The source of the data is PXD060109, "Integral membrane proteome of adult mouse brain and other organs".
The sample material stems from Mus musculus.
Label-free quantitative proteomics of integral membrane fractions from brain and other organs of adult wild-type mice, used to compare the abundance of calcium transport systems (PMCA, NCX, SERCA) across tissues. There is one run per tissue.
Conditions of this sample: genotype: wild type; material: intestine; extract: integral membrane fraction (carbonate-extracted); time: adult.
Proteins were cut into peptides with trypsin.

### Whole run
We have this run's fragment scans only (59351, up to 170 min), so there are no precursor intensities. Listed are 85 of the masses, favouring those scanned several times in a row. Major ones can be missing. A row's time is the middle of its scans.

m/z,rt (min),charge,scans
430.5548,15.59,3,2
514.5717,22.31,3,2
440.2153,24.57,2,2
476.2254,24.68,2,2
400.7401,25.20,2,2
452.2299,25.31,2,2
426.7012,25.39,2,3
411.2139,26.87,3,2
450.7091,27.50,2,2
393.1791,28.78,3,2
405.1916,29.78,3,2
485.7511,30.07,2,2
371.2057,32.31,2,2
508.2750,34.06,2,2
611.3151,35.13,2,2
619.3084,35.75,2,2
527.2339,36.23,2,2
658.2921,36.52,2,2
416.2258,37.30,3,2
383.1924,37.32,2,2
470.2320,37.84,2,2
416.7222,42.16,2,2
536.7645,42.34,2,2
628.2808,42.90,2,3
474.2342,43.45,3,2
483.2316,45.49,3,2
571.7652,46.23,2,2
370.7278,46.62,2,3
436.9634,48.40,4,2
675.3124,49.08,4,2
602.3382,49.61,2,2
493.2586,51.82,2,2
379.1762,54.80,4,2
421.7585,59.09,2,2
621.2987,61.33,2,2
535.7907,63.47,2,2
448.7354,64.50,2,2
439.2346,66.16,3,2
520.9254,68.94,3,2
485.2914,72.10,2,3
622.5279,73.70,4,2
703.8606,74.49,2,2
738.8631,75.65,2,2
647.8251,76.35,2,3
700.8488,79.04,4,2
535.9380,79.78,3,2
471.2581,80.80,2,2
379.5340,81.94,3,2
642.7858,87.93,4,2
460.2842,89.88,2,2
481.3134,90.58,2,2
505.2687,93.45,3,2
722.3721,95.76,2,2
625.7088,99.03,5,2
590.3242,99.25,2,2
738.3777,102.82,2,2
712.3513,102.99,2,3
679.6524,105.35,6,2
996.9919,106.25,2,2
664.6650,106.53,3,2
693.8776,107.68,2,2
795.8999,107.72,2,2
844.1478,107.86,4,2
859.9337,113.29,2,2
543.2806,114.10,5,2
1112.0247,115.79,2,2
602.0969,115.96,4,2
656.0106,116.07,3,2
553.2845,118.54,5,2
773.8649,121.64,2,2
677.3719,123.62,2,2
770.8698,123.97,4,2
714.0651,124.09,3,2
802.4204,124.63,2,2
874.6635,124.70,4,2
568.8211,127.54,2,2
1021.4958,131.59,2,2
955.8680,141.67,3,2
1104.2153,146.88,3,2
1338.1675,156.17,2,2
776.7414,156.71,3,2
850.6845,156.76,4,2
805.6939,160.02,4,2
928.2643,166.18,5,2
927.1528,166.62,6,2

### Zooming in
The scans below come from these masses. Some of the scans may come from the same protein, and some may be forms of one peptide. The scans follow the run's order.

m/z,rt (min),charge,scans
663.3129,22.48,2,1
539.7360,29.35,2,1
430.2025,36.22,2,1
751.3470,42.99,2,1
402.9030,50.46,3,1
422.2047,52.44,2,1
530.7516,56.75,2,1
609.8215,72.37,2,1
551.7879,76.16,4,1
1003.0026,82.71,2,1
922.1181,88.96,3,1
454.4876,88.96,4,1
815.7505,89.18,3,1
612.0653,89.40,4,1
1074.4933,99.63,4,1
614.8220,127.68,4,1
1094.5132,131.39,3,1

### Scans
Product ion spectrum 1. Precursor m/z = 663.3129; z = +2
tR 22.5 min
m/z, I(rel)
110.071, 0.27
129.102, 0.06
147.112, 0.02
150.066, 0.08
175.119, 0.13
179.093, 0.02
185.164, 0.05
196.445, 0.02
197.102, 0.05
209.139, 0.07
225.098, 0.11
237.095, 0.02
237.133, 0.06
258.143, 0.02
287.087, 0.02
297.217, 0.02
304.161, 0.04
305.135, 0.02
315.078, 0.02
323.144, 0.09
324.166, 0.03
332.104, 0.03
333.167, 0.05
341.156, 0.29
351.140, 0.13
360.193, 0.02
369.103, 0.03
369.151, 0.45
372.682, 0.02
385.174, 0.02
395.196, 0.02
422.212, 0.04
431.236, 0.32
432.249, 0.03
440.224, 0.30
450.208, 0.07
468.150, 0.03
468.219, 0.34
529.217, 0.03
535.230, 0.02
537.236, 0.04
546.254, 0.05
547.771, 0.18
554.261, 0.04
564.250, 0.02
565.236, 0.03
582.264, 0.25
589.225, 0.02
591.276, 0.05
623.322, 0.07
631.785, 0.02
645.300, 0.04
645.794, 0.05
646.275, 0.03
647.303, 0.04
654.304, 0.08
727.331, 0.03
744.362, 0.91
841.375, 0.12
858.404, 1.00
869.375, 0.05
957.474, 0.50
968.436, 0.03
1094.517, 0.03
What it could be:
1. GSSHVNPTDANAR, probability 99%
From: Polymeric immunoglobulin receptor (Pigr, O70570)
Annotated peaks: 858.404 -> y8, 744.362 -> y7, 957.474 -> y9, 369.151 -> b4, 468.219 -> b5, 431.236 -> y4, 440.224 -> a5, 341.156 -> a4, 110.071 -> Imm-H, 582.264 -> b6, 547.771 -> y10²⁺, 351.140 -> b4-H2O, 175.119 -> y1, 841.375 -> y8-NH3, 225.098 -> SH internal, 654.304 -> precursor-H2O²⁺, 209.139 -> HV-CO internal, 450.208 -> b5-H2O, 237.133 -> HV internal, 197.102 -> SH-CO internal, 546.254 -> y5, 647.303 -> y6, 324.166 -> SHV internal, 565.236 -> b6-NH3, 727.331 -> y7-NH3, 1094.517 -> y10, 360.193 -> y3, 564.250 -> b6-H2O, 372.682 -> y7²⁺

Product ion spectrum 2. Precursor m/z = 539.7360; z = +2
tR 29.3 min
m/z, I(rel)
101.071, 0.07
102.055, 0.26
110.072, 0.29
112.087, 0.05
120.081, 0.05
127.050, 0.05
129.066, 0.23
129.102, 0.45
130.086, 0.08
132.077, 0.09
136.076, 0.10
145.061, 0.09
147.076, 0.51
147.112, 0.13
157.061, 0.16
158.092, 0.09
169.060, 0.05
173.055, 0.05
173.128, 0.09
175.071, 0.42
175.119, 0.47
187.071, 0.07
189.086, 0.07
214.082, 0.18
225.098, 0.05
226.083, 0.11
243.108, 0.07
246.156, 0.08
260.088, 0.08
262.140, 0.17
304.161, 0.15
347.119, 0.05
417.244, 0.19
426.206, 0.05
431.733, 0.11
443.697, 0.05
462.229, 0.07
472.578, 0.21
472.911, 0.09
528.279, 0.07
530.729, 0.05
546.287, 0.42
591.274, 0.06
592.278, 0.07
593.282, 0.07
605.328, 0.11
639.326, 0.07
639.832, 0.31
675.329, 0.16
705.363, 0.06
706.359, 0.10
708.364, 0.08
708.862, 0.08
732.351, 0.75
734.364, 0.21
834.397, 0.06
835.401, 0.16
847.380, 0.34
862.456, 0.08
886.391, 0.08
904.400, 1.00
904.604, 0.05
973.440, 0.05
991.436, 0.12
What it could be:
1. SSGDGEELER, probability 99%
From: UDP-sugar transporter protein SLC35A5 (Slc35a5, Q921R7)
Annotated peaks: 904.400 -> y8, 732.351 -> y6, 147.076 -> a2, 175.119 -> y1, 546.287 -> y4, 175.071 -> b2, 847.380 -> y7, 102.055 -> Imm-E, 417.244 -> y3, 214.082 -> b3-H2O, 675.329 -> y5, 157.061 -> b2-H2O, 304.161 -> y2, 991.436 -> y9, 158.092 -> y1-NH3, 145.061 -> SG internal, 260.088 -> SGD internal, 886.391 -> y8-H2O, 187.071 -> GE internal, 528.279 -> y4-H2O, 127.050 -> SG-H2O internal, 530.729 -> precursor-H2O²⁺, 169.060 -> GE-H2O internal, 443.697 -> y8-H2O²⁺, 347.119 -> b4, 112.087 -> Imm-R-NH3, 173.055 -> GD internal

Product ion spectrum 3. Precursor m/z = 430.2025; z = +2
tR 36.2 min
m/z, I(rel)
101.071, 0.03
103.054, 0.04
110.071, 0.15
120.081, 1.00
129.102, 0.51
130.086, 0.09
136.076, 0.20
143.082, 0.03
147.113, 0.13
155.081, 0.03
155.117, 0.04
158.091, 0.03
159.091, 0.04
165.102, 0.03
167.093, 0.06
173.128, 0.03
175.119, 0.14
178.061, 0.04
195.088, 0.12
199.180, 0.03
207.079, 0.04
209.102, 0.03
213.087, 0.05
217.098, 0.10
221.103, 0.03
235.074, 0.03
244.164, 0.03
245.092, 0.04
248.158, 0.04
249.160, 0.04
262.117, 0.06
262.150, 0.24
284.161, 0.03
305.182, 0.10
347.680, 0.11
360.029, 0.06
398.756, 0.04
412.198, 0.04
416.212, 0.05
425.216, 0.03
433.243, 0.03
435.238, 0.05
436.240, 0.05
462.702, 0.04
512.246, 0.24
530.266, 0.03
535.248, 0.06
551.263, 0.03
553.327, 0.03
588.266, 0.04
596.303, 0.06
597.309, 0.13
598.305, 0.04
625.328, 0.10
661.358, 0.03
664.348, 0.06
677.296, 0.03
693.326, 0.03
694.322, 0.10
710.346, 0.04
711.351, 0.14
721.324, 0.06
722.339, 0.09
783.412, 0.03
What it could be:
1. M(ox)SISSYR, probability 95%
From: Polymeric immunoglobulin receptor (Pigr, O70570)
Annotated peaks: 512.246 -> y4, 136.076 -> Imm-Y, 175.119 -> y1, 347.680 -> y6-H2O²⁺, 625.328 -> y5, 207.079 -> a2, 425.216 -> y3, 158.091 -> y1-NH3, 235.074 -> b2, 284.161 -> b3-CH4SO

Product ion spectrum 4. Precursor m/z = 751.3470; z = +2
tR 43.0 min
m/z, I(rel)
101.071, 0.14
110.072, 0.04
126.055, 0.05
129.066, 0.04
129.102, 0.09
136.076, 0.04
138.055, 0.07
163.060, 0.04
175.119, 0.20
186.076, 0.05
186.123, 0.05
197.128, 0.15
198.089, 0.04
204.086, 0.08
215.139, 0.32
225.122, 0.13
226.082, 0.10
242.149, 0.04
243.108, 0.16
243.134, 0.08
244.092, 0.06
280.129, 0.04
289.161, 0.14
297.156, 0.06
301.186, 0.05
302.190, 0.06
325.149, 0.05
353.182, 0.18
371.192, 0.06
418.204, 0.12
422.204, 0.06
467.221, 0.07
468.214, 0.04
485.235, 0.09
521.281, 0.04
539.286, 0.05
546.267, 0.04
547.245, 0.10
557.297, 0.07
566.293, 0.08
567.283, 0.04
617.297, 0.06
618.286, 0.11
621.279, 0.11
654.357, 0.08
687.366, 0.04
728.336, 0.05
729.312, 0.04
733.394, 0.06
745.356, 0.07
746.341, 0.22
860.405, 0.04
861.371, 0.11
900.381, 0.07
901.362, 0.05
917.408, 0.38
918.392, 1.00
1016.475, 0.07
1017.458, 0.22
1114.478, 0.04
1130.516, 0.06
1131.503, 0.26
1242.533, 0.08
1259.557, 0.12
What it could be:
1. EIQNVGDQAQ(deam)ENR, probability 90%
2. EIQNVGDQ(deam)AQENR, probability 5%
Positional isomers that this scan does not fully resolve.
From: Polymeric immunoglobulin receptor (Pigr, O70570)
Annotated peaks (best match): 918.392 -> y8, 215.139 -> a2, 1131.503 -> y10, 746.341 -> y6, 1017.458 -> y9, 175.119 -> y1, 353.182 -> b3-H2O, 243.108 -> QN internal, 289.161 -> y2, 101.071 -> Imm-Q, 225.122 -> b2-H2O, 418.204 -> y3, 1259.557 -> y11, 618.286 -> y5, 621.279 -> y11-H2O²⁺, 861.371 -> y7, 547.245 -> y4, 485.235 -> b4, 1242.533 -> y11-NH3, 243.134 -> b2, 566.293 -> b5-H2O, 467.221 -> b4-H2O, 900.381 -> y8-H2O, 244.092 -> DQ internal, 371.192 -> b3, 728.336 -> y6-H2O, 901.362 -> y8-NH3, 242.149 -> IQ internal, 567.283 -> b5-NH3, 1114.478 -> y10-NH3, 729.312 -> y6-NH3

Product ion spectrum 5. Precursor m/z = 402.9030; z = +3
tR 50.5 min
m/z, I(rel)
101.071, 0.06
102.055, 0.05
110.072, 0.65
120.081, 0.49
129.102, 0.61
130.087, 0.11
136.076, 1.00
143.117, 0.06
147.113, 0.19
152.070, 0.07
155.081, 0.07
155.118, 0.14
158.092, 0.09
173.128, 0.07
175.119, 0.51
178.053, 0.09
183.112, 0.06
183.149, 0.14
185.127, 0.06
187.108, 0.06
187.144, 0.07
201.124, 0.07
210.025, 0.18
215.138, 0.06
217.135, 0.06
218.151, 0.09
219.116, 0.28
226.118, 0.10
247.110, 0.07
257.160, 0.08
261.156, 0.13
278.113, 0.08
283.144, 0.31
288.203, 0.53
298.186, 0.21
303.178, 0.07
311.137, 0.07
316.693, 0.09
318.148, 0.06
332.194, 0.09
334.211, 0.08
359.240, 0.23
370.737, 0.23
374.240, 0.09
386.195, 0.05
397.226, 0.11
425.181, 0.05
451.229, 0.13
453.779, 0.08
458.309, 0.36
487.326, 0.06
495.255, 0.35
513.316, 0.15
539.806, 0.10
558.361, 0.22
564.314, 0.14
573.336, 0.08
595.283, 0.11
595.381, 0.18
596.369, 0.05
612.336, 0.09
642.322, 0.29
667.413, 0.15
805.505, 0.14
What it could be:
1. KGDTPLHVAIR, probability 99%
From: Kinase D-interacting substrate of 220 kDa (Kidins220, E9Q9B7)
Annotated peaks: 110.072 -> Imm-H, 288.203 -> y2, 175.119 -> y1, 458.309 -> y4, 283.144 -> b3-H2O, 359.240 -> y3, 298.186 -> y5²⁺, 805.505 -> y7, 397.226 -> precursor-NH3³⁺, 539.806 -> y10²⁺, 612.336 -> b6, 158.092 -> y1-NH3, 453.779 -> y8²⁺

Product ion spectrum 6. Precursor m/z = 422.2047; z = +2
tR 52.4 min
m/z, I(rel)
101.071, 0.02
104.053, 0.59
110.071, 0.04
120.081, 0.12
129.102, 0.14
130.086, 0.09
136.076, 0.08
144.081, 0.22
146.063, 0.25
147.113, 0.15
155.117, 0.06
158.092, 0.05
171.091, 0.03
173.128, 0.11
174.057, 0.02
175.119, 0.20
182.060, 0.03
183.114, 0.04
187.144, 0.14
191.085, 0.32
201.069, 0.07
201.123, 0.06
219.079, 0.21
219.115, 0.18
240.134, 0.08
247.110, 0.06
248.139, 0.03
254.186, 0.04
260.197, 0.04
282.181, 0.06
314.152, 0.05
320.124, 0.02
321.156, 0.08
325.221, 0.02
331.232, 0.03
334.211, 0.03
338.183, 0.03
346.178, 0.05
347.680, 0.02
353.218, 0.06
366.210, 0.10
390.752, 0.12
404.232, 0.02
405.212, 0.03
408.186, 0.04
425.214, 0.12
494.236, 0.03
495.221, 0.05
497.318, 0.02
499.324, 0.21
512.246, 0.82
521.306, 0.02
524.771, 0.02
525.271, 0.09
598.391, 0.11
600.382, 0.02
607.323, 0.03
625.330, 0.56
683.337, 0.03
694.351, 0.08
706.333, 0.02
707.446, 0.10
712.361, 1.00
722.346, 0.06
Relative to scan 3, this peptide measures about 16.00 Da lighter. Recurring here: that scan's y1, y3, y4 and y5. Shifted by that mass: that scan's b2 to 219.079.
What it could be:
1. MSISSYR, probability 99%
From: Polymeric immunoglobulin receptor (Pigr, O70570)
Annotated peaks: 712.361 -> y6, 512.246 -> y4, 104.053 -> Imm-M, 625.330 -> y5, 191.085 -> a2, 219.079 -> b2, 175.119 -> y1, 425.214 -> y3, 173.128 -> SI-CO internal, 136.076 -> Imm-Y, 694.351 -> y6-H2O, 321.156 -> y2-NH3, 201.069 -> b2-H2O, 201.123 -> SI internal, 495.221 -> y4-NH3, 314.152 -> b3-H2O, 158.092 -> y1-NH3, 183.114 -> SI-H2O internal, 408.186 -> y3-NH3, 338.183 -> y2, 607.323 -> y5-H2O, 494.236 -> y4-H2O, 347.680 -> y6-H2O²⁺

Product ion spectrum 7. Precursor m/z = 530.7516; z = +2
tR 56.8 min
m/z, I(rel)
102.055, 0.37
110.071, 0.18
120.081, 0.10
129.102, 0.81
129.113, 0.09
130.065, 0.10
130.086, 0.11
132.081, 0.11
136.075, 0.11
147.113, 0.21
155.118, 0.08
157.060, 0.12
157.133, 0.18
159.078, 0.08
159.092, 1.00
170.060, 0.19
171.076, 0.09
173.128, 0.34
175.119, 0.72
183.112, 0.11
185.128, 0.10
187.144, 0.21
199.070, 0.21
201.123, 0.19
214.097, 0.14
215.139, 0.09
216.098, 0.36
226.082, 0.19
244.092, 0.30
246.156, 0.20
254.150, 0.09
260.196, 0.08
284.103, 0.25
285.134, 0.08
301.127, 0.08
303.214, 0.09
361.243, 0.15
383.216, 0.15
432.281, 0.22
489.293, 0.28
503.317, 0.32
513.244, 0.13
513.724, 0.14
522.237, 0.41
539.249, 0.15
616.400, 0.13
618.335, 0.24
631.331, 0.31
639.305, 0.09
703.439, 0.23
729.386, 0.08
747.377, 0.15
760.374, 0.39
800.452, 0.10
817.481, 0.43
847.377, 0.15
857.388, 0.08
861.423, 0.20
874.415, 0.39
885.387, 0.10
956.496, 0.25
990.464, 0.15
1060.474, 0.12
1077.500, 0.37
What it could be:
1. WNETFHAR, probability 99%
From: ATP synthase peripheral stalk subunit d, mitochondrial (Atp5pd, Q9DCX2)
Annotated peaks: 159.092 -> Imm-W, 175.119 -> y1, 522.237 -> precursor-NH3²⁺, 760.374 -> y6, 874.415 -> y7, 102.055 -> Imm-E, 631.331 -> y5, 284.103 -> b2-NH3, 246.156 -> y2, 110.071 -> Imm-H, 383.216 -> y3, 120.081 -> Imm-F, 129.113 -> Imm-R, 857.388 -> y7-NH3, 301.127 -> b2

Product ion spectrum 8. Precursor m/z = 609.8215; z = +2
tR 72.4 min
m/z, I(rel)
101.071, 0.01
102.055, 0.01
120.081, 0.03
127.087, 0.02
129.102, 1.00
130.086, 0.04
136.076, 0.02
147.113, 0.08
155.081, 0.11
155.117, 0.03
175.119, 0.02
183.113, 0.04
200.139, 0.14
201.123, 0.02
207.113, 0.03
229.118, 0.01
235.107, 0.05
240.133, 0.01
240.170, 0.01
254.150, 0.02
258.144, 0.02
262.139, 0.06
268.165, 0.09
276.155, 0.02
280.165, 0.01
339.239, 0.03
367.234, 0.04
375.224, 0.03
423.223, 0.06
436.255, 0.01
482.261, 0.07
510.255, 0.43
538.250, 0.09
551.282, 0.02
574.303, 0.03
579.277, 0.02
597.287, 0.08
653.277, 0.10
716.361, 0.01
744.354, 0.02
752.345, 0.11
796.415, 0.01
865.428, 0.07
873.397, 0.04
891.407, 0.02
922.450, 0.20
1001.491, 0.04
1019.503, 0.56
What it could be:
1. AKPGLVDDFEK, probability 99%
From: ATP synthase peripheral stalk subunit d, mitochondrial (Atp5pd, Q9DCX2)
Annotated peaks: 129.102 -> y1-H2O, 1019.503 -> y9, 510.255 -> y9²⁺, 922.450 -> y8, 200.139 -> b2, 752.345 -> y6, 155.081 -> PG internal, 653.277 -> y5, 268.165 -> PGL internal, 538.250 -> y4, 597.287 -> PGLVDD internal, 147.113 -> y1, 865.428 -> y7, 482.261 -> PGLVD internal, 423.223 -> y3, 130.086 -> y1-NH3, 367.234 -> PGLV internal, 1001.491 -> y9-H2O, 183.113 -> b2-NH3, 120.081 -> Imm-F, 574.303 -> y10²⁺, 127.087 -> PG-CO internal, 276.155 -> y2, 258.144 -> y2-H2O, 102.055 -> Imm-E, 280.165 -> b3-NH3, 796.415 -> b8

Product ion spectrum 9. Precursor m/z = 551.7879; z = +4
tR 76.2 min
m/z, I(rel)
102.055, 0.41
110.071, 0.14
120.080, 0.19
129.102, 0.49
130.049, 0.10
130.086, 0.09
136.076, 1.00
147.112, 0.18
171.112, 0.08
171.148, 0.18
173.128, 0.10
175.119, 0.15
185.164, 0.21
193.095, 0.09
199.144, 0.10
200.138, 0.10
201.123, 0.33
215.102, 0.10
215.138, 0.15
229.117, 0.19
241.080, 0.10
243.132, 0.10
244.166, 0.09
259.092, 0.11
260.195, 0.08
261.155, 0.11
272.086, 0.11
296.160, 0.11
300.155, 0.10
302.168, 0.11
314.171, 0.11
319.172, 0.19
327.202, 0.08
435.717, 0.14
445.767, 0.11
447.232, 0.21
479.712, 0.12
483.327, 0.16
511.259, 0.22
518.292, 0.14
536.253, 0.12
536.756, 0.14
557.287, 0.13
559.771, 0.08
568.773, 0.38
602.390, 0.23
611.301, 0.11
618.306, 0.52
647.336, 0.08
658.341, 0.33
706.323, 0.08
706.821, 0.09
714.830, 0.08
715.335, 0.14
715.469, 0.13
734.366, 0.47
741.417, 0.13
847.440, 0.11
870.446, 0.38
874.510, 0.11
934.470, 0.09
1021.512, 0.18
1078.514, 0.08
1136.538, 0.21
What it could be:
1. AKVALEEEVVDSSISEKENK, probability 99%
From: Polymeric immunoglobulin receptor (Pigr, O70570)
Annotated peaks: 618.306 -> y11²⁺, 129.102 -> y1-H2O, 734.366 -> y6, 102.055 -> Imm-E, 568.773 -> y10²⁺, 870.446 -> b8, 511.259 -> y9²⁺, 1136.538 -> y10, 1021.512 -> y9, 147.112 -> y1, 483.327 -> b5, 518.292 -> y4, 741.417 -> b7, 847.440 -> y7, 314.171 -> ALE internal, 296.160 -> ALE-H2O internal, 261.155 -> y2, 200.138 -> b2, 934.470 -> y8, 130.086 -> y1-NH3, 559.771 -> y10-H2O²⁺, 647.336 -> y5

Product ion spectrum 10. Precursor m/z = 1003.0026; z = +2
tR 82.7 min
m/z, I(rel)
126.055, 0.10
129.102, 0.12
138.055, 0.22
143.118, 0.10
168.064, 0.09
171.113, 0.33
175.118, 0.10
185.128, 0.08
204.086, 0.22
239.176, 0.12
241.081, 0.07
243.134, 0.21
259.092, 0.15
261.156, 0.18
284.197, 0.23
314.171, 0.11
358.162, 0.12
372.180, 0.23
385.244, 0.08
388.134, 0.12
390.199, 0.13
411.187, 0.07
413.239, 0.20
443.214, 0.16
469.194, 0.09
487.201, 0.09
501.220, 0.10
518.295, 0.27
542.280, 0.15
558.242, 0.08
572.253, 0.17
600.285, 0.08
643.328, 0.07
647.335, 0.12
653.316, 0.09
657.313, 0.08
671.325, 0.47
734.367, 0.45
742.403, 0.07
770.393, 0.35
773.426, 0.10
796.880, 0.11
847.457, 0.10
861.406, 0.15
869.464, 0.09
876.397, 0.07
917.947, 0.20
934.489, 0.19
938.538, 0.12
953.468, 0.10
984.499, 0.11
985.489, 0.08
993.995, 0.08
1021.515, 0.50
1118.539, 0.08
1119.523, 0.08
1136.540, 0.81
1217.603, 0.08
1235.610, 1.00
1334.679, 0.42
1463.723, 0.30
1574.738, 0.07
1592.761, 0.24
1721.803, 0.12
Compared with scan 9, the neutral mass is about 199.13 Da lighter. Recurring here: scan 9's y2, y4, y5, y6, y7, y8, y9 and y10. Shifted by that mass: that scan's b5 to 284.197 (b3 here), b7 to 542.280 (b5 here), b8 to 671.325 (b6 here).
What it could be:
1. VALEEEVVDSSISEKENK, probability 99%
From: Polymeric immunoglobulin receptor (Pigr, O70570)
Annotated peaks: 1235.610 -> y11, 1136.540 -> y10, 1021.515 -> y9, 671.325 -> b6, 734.367 -> y6, 1334.679 -> y12, 770.393 -> b7, 171.113 -> b2, 1463.723 -> y13, 518.295 -> y4, 1592.761 -> y14, 284.197 -> b3, 243.134 -> LE internal, 413.239 -> b4, 917.947 -> y16²⁺, 934.489 -> y8, 261.156 -> y2, 443.214 -> ALEE internal, 542.280 -> b5, 259.092 -> EE internal, 861.406 -> y15²⁺, 390.199 -> y3, 388.134 -> EEE internal, 647.335 -> y5, 1721.803 -> y15, 129.102 -> y1-H2O, 358.162 -> EEV internal, 314.171 -> ALE internal, 796.880 -> y14²⁺, 847.457 -> y7, 143.118 -> a2, 953.468 -> y17²⁺, 501.220 -> LEEE internal, 869.464 -> b8, 487.201 -> EEEV internal, 653.316 -> b6-H2O, 185.128 -> AL internal, 993.995 -> precursor-H2O²⁺, 1118.539 -> y10-H2O, 1217.603 -> y11-H2O, 385.244 -> a4, 1119.523 -> y10-NH3, 1574.738 -> y14-H2O, 241.081 -> EE-H2O internal, 643.328 -> a6

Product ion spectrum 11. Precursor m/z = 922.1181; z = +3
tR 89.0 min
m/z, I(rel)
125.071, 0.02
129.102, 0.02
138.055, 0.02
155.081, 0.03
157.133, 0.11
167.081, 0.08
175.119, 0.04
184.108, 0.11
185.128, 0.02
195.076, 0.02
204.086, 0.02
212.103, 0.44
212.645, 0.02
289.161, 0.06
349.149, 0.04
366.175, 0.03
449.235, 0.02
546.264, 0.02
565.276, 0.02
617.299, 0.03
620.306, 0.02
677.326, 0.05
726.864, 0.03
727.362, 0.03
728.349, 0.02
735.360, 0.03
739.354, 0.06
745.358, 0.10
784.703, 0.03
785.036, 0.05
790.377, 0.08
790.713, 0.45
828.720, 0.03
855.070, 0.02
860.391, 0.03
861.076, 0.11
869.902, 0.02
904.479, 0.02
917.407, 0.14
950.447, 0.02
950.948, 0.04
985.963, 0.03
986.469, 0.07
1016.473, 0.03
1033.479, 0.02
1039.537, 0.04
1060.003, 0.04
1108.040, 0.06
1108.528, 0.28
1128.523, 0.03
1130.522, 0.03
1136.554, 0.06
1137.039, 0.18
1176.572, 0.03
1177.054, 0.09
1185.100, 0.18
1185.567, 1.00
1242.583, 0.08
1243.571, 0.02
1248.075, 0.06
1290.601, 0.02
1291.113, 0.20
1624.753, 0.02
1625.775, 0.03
What it could be:
1. AIPNPGPFANEREIQNVGDQAQENR, probability 99%
From: Polymeric immunoglobulin receptor (Pigr, O70570)
Annotated peaks: 1108.528 -> b11, 917.407 -> y8, 157.133 -> a2, 745.358 -> y6, 1108.040 -> y19²⁺, 289.161 -> y2, 1136.554 -> y20²⁺, 677.326 -> y12-H2O²⁺, 175.119 -> y1, 1130.522 -> y10, 1176.572 -> y21-NH3²⁺, 1016.473 -> y9, 617.299 -> y5, 860.391 -> y7, 985.963 -> y17²⁺, 366.175 -> PNPG internal, 185.128 -> b2, 546.264 -> y4, 1290.601 -> y23²⁺, 950.447 -> y16²⁺

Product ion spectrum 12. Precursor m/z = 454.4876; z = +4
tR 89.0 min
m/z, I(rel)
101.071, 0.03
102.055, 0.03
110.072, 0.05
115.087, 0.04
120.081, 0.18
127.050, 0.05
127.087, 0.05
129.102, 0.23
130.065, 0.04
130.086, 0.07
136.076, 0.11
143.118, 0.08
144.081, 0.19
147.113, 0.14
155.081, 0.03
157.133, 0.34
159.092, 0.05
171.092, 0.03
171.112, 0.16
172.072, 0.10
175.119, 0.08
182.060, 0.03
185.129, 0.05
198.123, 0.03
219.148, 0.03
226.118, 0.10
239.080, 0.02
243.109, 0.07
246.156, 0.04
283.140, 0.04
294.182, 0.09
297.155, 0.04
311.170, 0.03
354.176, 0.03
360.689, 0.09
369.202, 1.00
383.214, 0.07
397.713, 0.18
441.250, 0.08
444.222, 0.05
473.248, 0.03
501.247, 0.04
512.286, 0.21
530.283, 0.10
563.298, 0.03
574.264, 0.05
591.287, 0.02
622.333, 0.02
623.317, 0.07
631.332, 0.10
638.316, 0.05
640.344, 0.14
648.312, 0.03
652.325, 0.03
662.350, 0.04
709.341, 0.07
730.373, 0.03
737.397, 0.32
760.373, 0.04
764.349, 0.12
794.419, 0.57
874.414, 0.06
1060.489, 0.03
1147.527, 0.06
Relative to scan 7, the neutral mass is about 754.43 Da heavier. Shared peaks include scan 7's y1, y2, y3, y5, y6 and y7.
What it could be:
1. AIGNALKSWNETFHAR, probability 99%
From: ATP synthase peripheral stalk subunit d, mitochondrial (Atp5pd, Q9DCX2)
Annotated peaks: 157.133 -> a2, 120.081 -> Imm-F, 631.332 -> y5, 530.283 -> y4, 175.119 -> y1, 243.109 -> GNA internal, 383.214 -> y3, 874.414 -> y7, 1147.527 -> y9, 638.316 -> y10²⁺, 185.129 -> b2, 110.072 -> Imm-H, 159.092 -> Imm-W, 574.264 -> y9²⁺, 760.373 -> y6, 246.156 -> y2, 102.055 -> Imm-E, 730.373 -> y12²⁺, 1060.489 -> y8
Likely co-fragmented peptide: LGPQAFFK [z=2] - 147.113 -> y1, 171.112 -> b2, 294.182 -> y2, 441.250 -> y3, 512.286 -> y4, 640.344 -> y5, 737.397 -> y6, 794.419 -> y7

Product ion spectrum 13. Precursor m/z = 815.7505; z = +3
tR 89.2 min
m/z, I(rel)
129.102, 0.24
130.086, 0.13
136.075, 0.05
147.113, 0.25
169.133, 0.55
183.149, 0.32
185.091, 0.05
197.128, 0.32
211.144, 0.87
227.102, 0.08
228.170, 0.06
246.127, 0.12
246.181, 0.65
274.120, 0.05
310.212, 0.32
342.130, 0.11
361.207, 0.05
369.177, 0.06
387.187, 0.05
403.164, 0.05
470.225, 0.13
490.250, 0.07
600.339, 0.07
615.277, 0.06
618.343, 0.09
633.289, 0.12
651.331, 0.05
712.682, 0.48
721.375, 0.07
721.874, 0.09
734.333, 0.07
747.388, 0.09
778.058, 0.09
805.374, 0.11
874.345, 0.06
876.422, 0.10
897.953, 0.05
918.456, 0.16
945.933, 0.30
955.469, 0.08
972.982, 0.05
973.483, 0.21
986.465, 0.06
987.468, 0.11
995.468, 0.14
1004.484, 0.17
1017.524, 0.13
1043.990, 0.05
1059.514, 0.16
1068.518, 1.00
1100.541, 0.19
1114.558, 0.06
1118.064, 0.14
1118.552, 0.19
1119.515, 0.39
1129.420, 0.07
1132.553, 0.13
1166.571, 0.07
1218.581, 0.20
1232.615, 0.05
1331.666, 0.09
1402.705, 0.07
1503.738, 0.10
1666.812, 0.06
What it could be:
1. IPVPEDKYTALVDQEEKEDVK, probability 99%
From: ATP synthase peripheral stalk subunit d, mitochondrial (Atp5pd, Q9DCX2)
Annotated peaks: 1068.518 -> y18²⁺, 211.144 -> b2, 246.181 -> y2, 169.133 -> PV-CO internal, 712.682 -> y18³⁺, 1119.515 -> y9, 310.212 -> b3, 183.149 -> a2, 197.128 -> PV internal, 147.113 -> y1, 129.102 -> y1-H2O, 1218.581 -> y10, 1100.541 -> b19²⁺, 1004.484 -> y8, 1059.514 -> y18-H2O²⁺, 1118.064 -> y19²⁺, 470.225 -> PEDK internal, 130.086 -> y1-NH3, 633.289 -> PEDKY internal, 987.468 -> y8-NH3, 342.130 -> PED internal, 876.422 -> y7, 1503.738 -> y13, 618.343 -> y5, 721.874 -> b13²⁺+i, 1331.666 -> y11, 778.058 -> y20³⁺, 747.388 -> y6, 227.102 -> PE internal, 955.469 -> y16²⁺, 734.333 -> PEDKYT internal, 721.375 -> b13²⁺, 1402.705 -> y12, 490.250 -> y4, 600.339 -> y5-H2O, 1166.571 -> y20²⁺, 369.177 -> EEK-H2O internal, 1666.812 -> y14, 228.170 -> y2-H2O, 986.465 -> y8-H2O, 361.207 -> y3, 897.953 -> y15²⁺, 387.187 -> EEK internal, 651.331 -> b6, 136.075 -> Imm-Y

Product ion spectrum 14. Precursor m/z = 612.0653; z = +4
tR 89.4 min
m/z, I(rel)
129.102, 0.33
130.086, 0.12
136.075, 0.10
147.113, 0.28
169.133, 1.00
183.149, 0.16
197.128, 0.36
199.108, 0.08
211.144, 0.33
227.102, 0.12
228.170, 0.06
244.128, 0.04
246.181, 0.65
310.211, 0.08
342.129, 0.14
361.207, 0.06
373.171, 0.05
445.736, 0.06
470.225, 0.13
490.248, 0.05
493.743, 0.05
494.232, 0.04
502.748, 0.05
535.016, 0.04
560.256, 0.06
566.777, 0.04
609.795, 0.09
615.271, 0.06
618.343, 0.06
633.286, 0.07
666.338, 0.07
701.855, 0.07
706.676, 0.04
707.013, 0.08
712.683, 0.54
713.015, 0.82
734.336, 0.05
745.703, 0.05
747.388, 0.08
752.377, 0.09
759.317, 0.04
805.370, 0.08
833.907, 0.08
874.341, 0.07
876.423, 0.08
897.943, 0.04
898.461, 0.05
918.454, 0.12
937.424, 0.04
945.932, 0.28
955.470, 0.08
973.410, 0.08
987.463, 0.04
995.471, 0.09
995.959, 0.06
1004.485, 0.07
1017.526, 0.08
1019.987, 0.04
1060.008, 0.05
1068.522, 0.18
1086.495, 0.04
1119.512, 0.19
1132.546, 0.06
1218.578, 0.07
The same neutral mass as scan 13, in a different charge state and at about the same time. Shared peaks include scan 13's y6, y7, y8, y9, y10, y16²⁺, y18²⁺ and y18³⁺.
What it could be:
1. IPVPEDKYTALVDQEEKEDVK, probability 99%
From: ATP synthase peripheral stalk subunit d, mitochondrial (Atp5pd, Q9DCX2)
Annotated peaks: 169.133 -> PV-CO internal, 713.015 -> y18³⁺+i, 246.181 -> y2, 712.683 -> y18³⁺, 197.128 -> PV internal, 211.144 -> b2, 129.102 -> y1-H2O, 147.113 -> y1, 1119.512 -> y9, 1068.522 -> y18²⁺, 183.149 -> a2, 342.129 -> PED internal, 470.225 -> PEDK internal, 227.102 -> PE internal, 130.086 -> y1-NH3, 136.075 -> Imm-Y, 609.795 -> y10²⁺, 752.377 -> y13²⁺, 310.211 -> b3, 199.108 -> PE-CO internal, 955.470 -> y16²⁺, 747.388 -> y6, 876.423 -> y7, 833.907 -> y14²⁺, 701.855 -> y12²⁺, 1004.485 -> y8, 1218.578 -> y10, 666.338 -> y11²⁺, 633.286 -> PEDKY internal, 618.343 -> y5, 560.256 -> y9²⁺, 228.170 -> y2-H2O, 361.207 -> y3, 493.743 -> y8-H2O²⁺, 734.336 -> PEDKYT internal, 490.248 -> y4, 1060.008 -> y18-NH3²⁺, 373.171 -> EDK internal, 745.703 -> y19³⁺, 502.748 -> y8²⁺, 494.232 -> y8-NH3²⁺, 987.463 -> y8-NH3, 244.128 -> DK internal, 1019.987 -> y17²⁺

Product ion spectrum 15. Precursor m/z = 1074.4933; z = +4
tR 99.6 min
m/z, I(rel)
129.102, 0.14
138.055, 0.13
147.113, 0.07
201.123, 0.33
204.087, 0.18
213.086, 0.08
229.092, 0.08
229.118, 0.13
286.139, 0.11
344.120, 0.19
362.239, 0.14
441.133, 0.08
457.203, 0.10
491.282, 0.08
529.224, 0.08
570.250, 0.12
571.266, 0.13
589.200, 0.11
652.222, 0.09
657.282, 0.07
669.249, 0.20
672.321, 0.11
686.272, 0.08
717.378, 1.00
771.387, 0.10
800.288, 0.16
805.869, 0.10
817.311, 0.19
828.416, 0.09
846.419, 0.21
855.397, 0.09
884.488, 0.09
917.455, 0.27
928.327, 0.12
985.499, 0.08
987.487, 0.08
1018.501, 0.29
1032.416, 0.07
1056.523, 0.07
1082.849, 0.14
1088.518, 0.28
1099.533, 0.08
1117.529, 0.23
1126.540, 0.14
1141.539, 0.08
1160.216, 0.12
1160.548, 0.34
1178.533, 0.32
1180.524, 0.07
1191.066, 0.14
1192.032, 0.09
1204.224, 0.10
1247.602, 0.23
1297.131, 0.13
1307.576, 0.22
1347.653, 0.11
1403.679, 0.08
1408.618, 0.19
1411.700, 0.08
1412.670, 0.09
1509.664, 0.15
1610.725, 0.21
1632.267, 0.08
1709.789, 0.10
What it could be:
1. DLGGNDNMGASPDTQQTVIEGKDEIVTTTEC(cam)TAEPEESKK, probability 99%
From: Polymeric immunoglobulin receptor (Pigr, O70570)
Annotated peaks: 717.378 -> y6, 1160.548 -> y32³⁺+i, 201.123 -> a2, 1178.533 -> y10, 1018.501 -> y9, 1088.518 -> y29³⁺, 917.455 -> y8, 1117.529 -> y30³⁺, 1247.602 -> y22²⁺, 1307.576 -> y11, 846.419 -> y7, 1610.725 -> y14, 669.249 -> b7-NH3, 817.311 -> b8, 1408.618 -> y12, 344.120 -> NDN internal, 800.288 -> b8-NH3, 1509.664 -> y13, 1126.540 -> y20²⁺, 129.102 -> y1-H2O, 362.239 -> y3, 229.118 -> b2, 1297.131 -> y23²⁺, 570.250 -> PDTQQ internal, 1160.216 -> y32³⁺, 1347.653 -> y24²⁺, 286.139 -> b3, 1709.789 -> y15, 457.203 -> b5, 805.869 -> y14²⁺, 855.397 -> y15²⁺, 828.416 -> y7-H2O, 686.272 -> b7, 1632.267 -> y29²⁺, 229.092 -> GGN internal, 491.282 -> y4, 213.086 -> PD internal, 147.113 -> y1

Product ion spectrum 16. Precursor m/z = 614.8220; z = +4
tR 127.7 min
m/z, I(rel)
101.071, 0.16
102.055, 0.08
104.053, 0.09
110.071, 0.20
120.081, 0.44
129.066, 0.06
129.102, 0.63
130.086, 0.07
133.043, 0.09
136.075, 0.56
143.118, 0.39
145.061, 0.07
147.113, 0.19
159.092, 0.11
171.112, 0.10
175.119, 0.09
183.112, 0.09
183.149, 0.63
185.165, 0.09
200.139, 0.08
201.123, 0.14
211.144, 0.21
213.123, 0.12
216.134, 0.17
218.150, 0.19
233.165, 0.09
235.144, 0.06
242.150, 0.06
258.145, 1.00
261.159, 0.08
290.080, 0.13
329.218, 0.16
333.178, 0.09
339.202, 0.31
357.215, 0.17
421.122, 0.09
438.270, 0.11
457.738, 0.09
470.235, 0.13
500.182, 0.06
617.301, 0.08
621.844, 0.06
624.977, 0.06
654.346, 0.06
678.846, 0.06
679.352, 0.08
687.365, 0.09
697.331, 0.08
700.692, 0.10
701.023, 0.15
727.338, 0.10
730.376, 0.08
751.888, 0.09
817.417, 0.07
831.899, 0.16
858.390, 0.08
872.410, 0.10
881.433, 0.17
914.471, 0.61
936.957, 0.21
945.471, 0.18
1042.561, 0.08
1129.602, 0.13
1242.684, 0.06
What it could be:
1. SGLVPIQVC(cam)EMLSKPSIFHDAK, probability 99%
From: Platelet endothelial cell adhesion molecule (Pecam1, Q08481)
Annotated peaks: 258.145 -> b3, 129.102 -> y1-H2O, 183.149 -> PI-CO internal, 914.471 -> y8, 120.081 -> Imm-F, 143.118 -> GL-CO internal, 339.202 -> b4-H2O, 936.957 -> y16-NH3²⁺, 211.144 -> PI internal, 110.071 -> Imm-H, 147.113 -> y1, 218.150 -> y2, 945.471 -> y16²⁺, 216.134 -> SK internal, 881.433 -> y15²⁺, 357.215 -> b4, 329.218 -> a4, 101.071 -> Imm-Q, 831.899 -> y14²⁺, 701.023 -> y18³⁺+i, 201.123 -> y2-NH3, 1129.602 -> y10, 290.080 -> C(cam)E internal, 470.235 -> y4, 438.270 -> VPIQ internal, 700.692 -> y18³⁺, 171.112 -> GL internal, 133.043 -> Imm-C(cam), 457.738 -> y8²⁺, 104.053 -> Imm-M, 687.365 -> y12²⁺, 233.165 -> IF-CO internal, 333.178 -> y3, 421.122 -> C(cam)EM internal, 751.888 -> y13²⁺, 617.301 -> y5, 261.159 -> IF internal, 102.055 -> Imm-E, 1042.561 -> y9, 697.331 -> PSIFHD internal, 679.352 -> y12-NH3²⁺+i, 200.139 -> y2-H2O, 730.376 -> y6, 130.086 -> y1-NH3, 817.417 -> y7, 145.061 -> b2, 242.150 -> IQ internal, 678.846 -> y12-NH3²⁺, 1242.684 -> y11, 621.844 -> y11²⁺

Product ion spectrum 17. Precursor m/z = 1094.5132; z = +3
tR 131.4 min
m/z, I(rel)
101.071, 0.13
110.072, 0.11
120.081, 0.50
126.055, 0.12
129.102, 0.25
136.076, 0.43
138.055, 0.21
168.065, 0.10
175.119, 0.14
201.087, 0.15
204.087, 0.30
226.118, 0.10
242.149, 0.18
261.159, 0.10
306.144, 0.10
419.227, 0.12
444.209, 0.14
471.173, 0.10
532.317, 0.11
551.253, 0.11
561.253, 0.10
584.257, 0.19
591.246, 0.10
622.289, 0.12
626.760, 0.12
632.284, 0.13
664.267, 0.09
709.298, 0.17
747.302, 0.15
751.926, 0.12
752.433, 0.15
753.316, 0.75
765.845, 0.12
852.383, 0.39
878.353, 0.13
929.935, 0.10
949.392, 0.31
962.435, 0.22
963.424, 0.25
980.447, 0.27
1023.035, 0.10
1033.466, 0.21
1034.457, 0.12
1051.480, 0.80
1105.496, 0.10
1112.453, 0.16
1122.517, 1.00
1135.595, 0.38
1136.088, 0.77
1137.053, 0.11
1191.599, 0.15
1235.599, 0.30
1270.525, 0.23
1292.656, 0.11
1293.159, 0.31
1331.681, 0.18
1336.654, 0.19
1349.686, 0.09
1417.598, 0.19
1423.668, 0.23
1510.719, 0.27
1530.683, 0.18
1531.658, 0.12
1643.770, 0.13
What it could be:
1. SSKEEADMAYSAFLLQSSTIAAQVHDGPQEA, probability 99%
From: Polymeric immunoglobulin receptor (Pigr, O70570)
Annotated peaks: 1122.517 -> y11, 1051.480 -> y10, 753.316 -> y7, 120.081 -> Imm-F, 136.076 -> Imm-Y, 852.383 -> y8, 949.392 -> b9, 1235.599 -> y12, 1510.719 -> y15, 980.447 -> y9, 963.424 -> y9-NH3, 1423.668 -> y14, 1270.525 -> b12, 962.435 -> y9-H2O, 1033.466 -> y10-H2O, 1417.598 -> b13, 1336.654 -> y13, 242.149 -> LQ internal, 1530.683 -> b14, 709.298 -> b13²⁺, 1112.453 -> b10, 747.302 -> b7, 201.087 -> y2-H2O, 444.209 -> y4, 101.071 -> Imm-Q, 632.284 -> b6, 878.353 -> b8, 1643.770 -> b15, 626.760 -> b12-H2O²⁺, 419.227 -> SAFL internal, 1034.457 -> y10-NH3, 765.845 -> b14²⁺, 110.072 -> Imm-H, 1105.496 -> y11-NH3, 226.118 -> PQ internal, 929.935 -> b17²⁺, 306.144 -> SAF internal, 561.253 -> b5, 591.246 -> b11-H2O²⁺, 261.159 -> FL internal

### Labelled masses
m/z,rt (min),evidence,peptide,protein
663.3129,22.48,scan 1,GSSHVNPTDANAR,Pigr
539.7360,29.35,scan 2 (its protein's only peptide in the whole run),SSGDGEELER,Slc35a5 (rests on one peptide)
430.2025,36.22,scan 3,M(ox)SISSYR,Pigr
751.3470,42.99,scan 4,EIQNVGDQAQ(deam)ENR (site uncertain),Pigr
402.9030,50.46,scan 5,KGDTPLHVAIR,Kidins220
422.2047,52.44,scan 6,MSISSYR,Pigr
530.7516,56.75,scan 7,WNETFHAR,Atp5pd
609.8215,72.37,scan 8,AKPGLVDDFEK,Atp5pd
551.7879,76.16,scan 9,AKVALEEEVVDSSISEKENK,Pigr
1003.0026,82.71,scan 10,VALEEEVVDSSISEKENK,Pigr
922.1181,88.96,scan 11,AIPNPGPFANEREIQNVGDQAQENR,Pigr
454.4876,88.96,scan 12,AIGNALKSWNETFHAR,Atp5pd
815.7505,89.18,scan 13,IPVPEDKYTALVDQEEKEDVK,Atp5pd
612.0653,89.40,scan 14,IPVPEDKYTALVDQEEKEDVK,Atp5pd
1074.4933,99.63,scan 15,DLGGNDNMGASPDTQQTVIEGKDEIVTTTEC(cam)TAEPEESKK,Pigr
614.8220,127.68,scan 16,SGLVPIQVC(cam)EMLSKPSIFHDAK,Pecam1
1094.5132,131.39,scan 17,SSKEEADMAYSAFLLQSSTIAAQVHDGPQEA,Pigr

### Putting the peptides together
- Scans 1, 3, 4, 6, 9, 10, 11, 15 and 17: 8 peptides of Polymeric immunoglobulin receptor (Pigr, O70570). These scans cover residues 570-627, 679-685, 698-737 and 741-771 of its 771 residues.
- Scans 7, 8, 12, 13 and 14: 4 peptides of ATP synthase peripheral stalk subunit d, mitochondrial (Atp5pd, Q9DCX2). These scans cover residues 26-41, 62-72 and 79-99 of its 161 residues.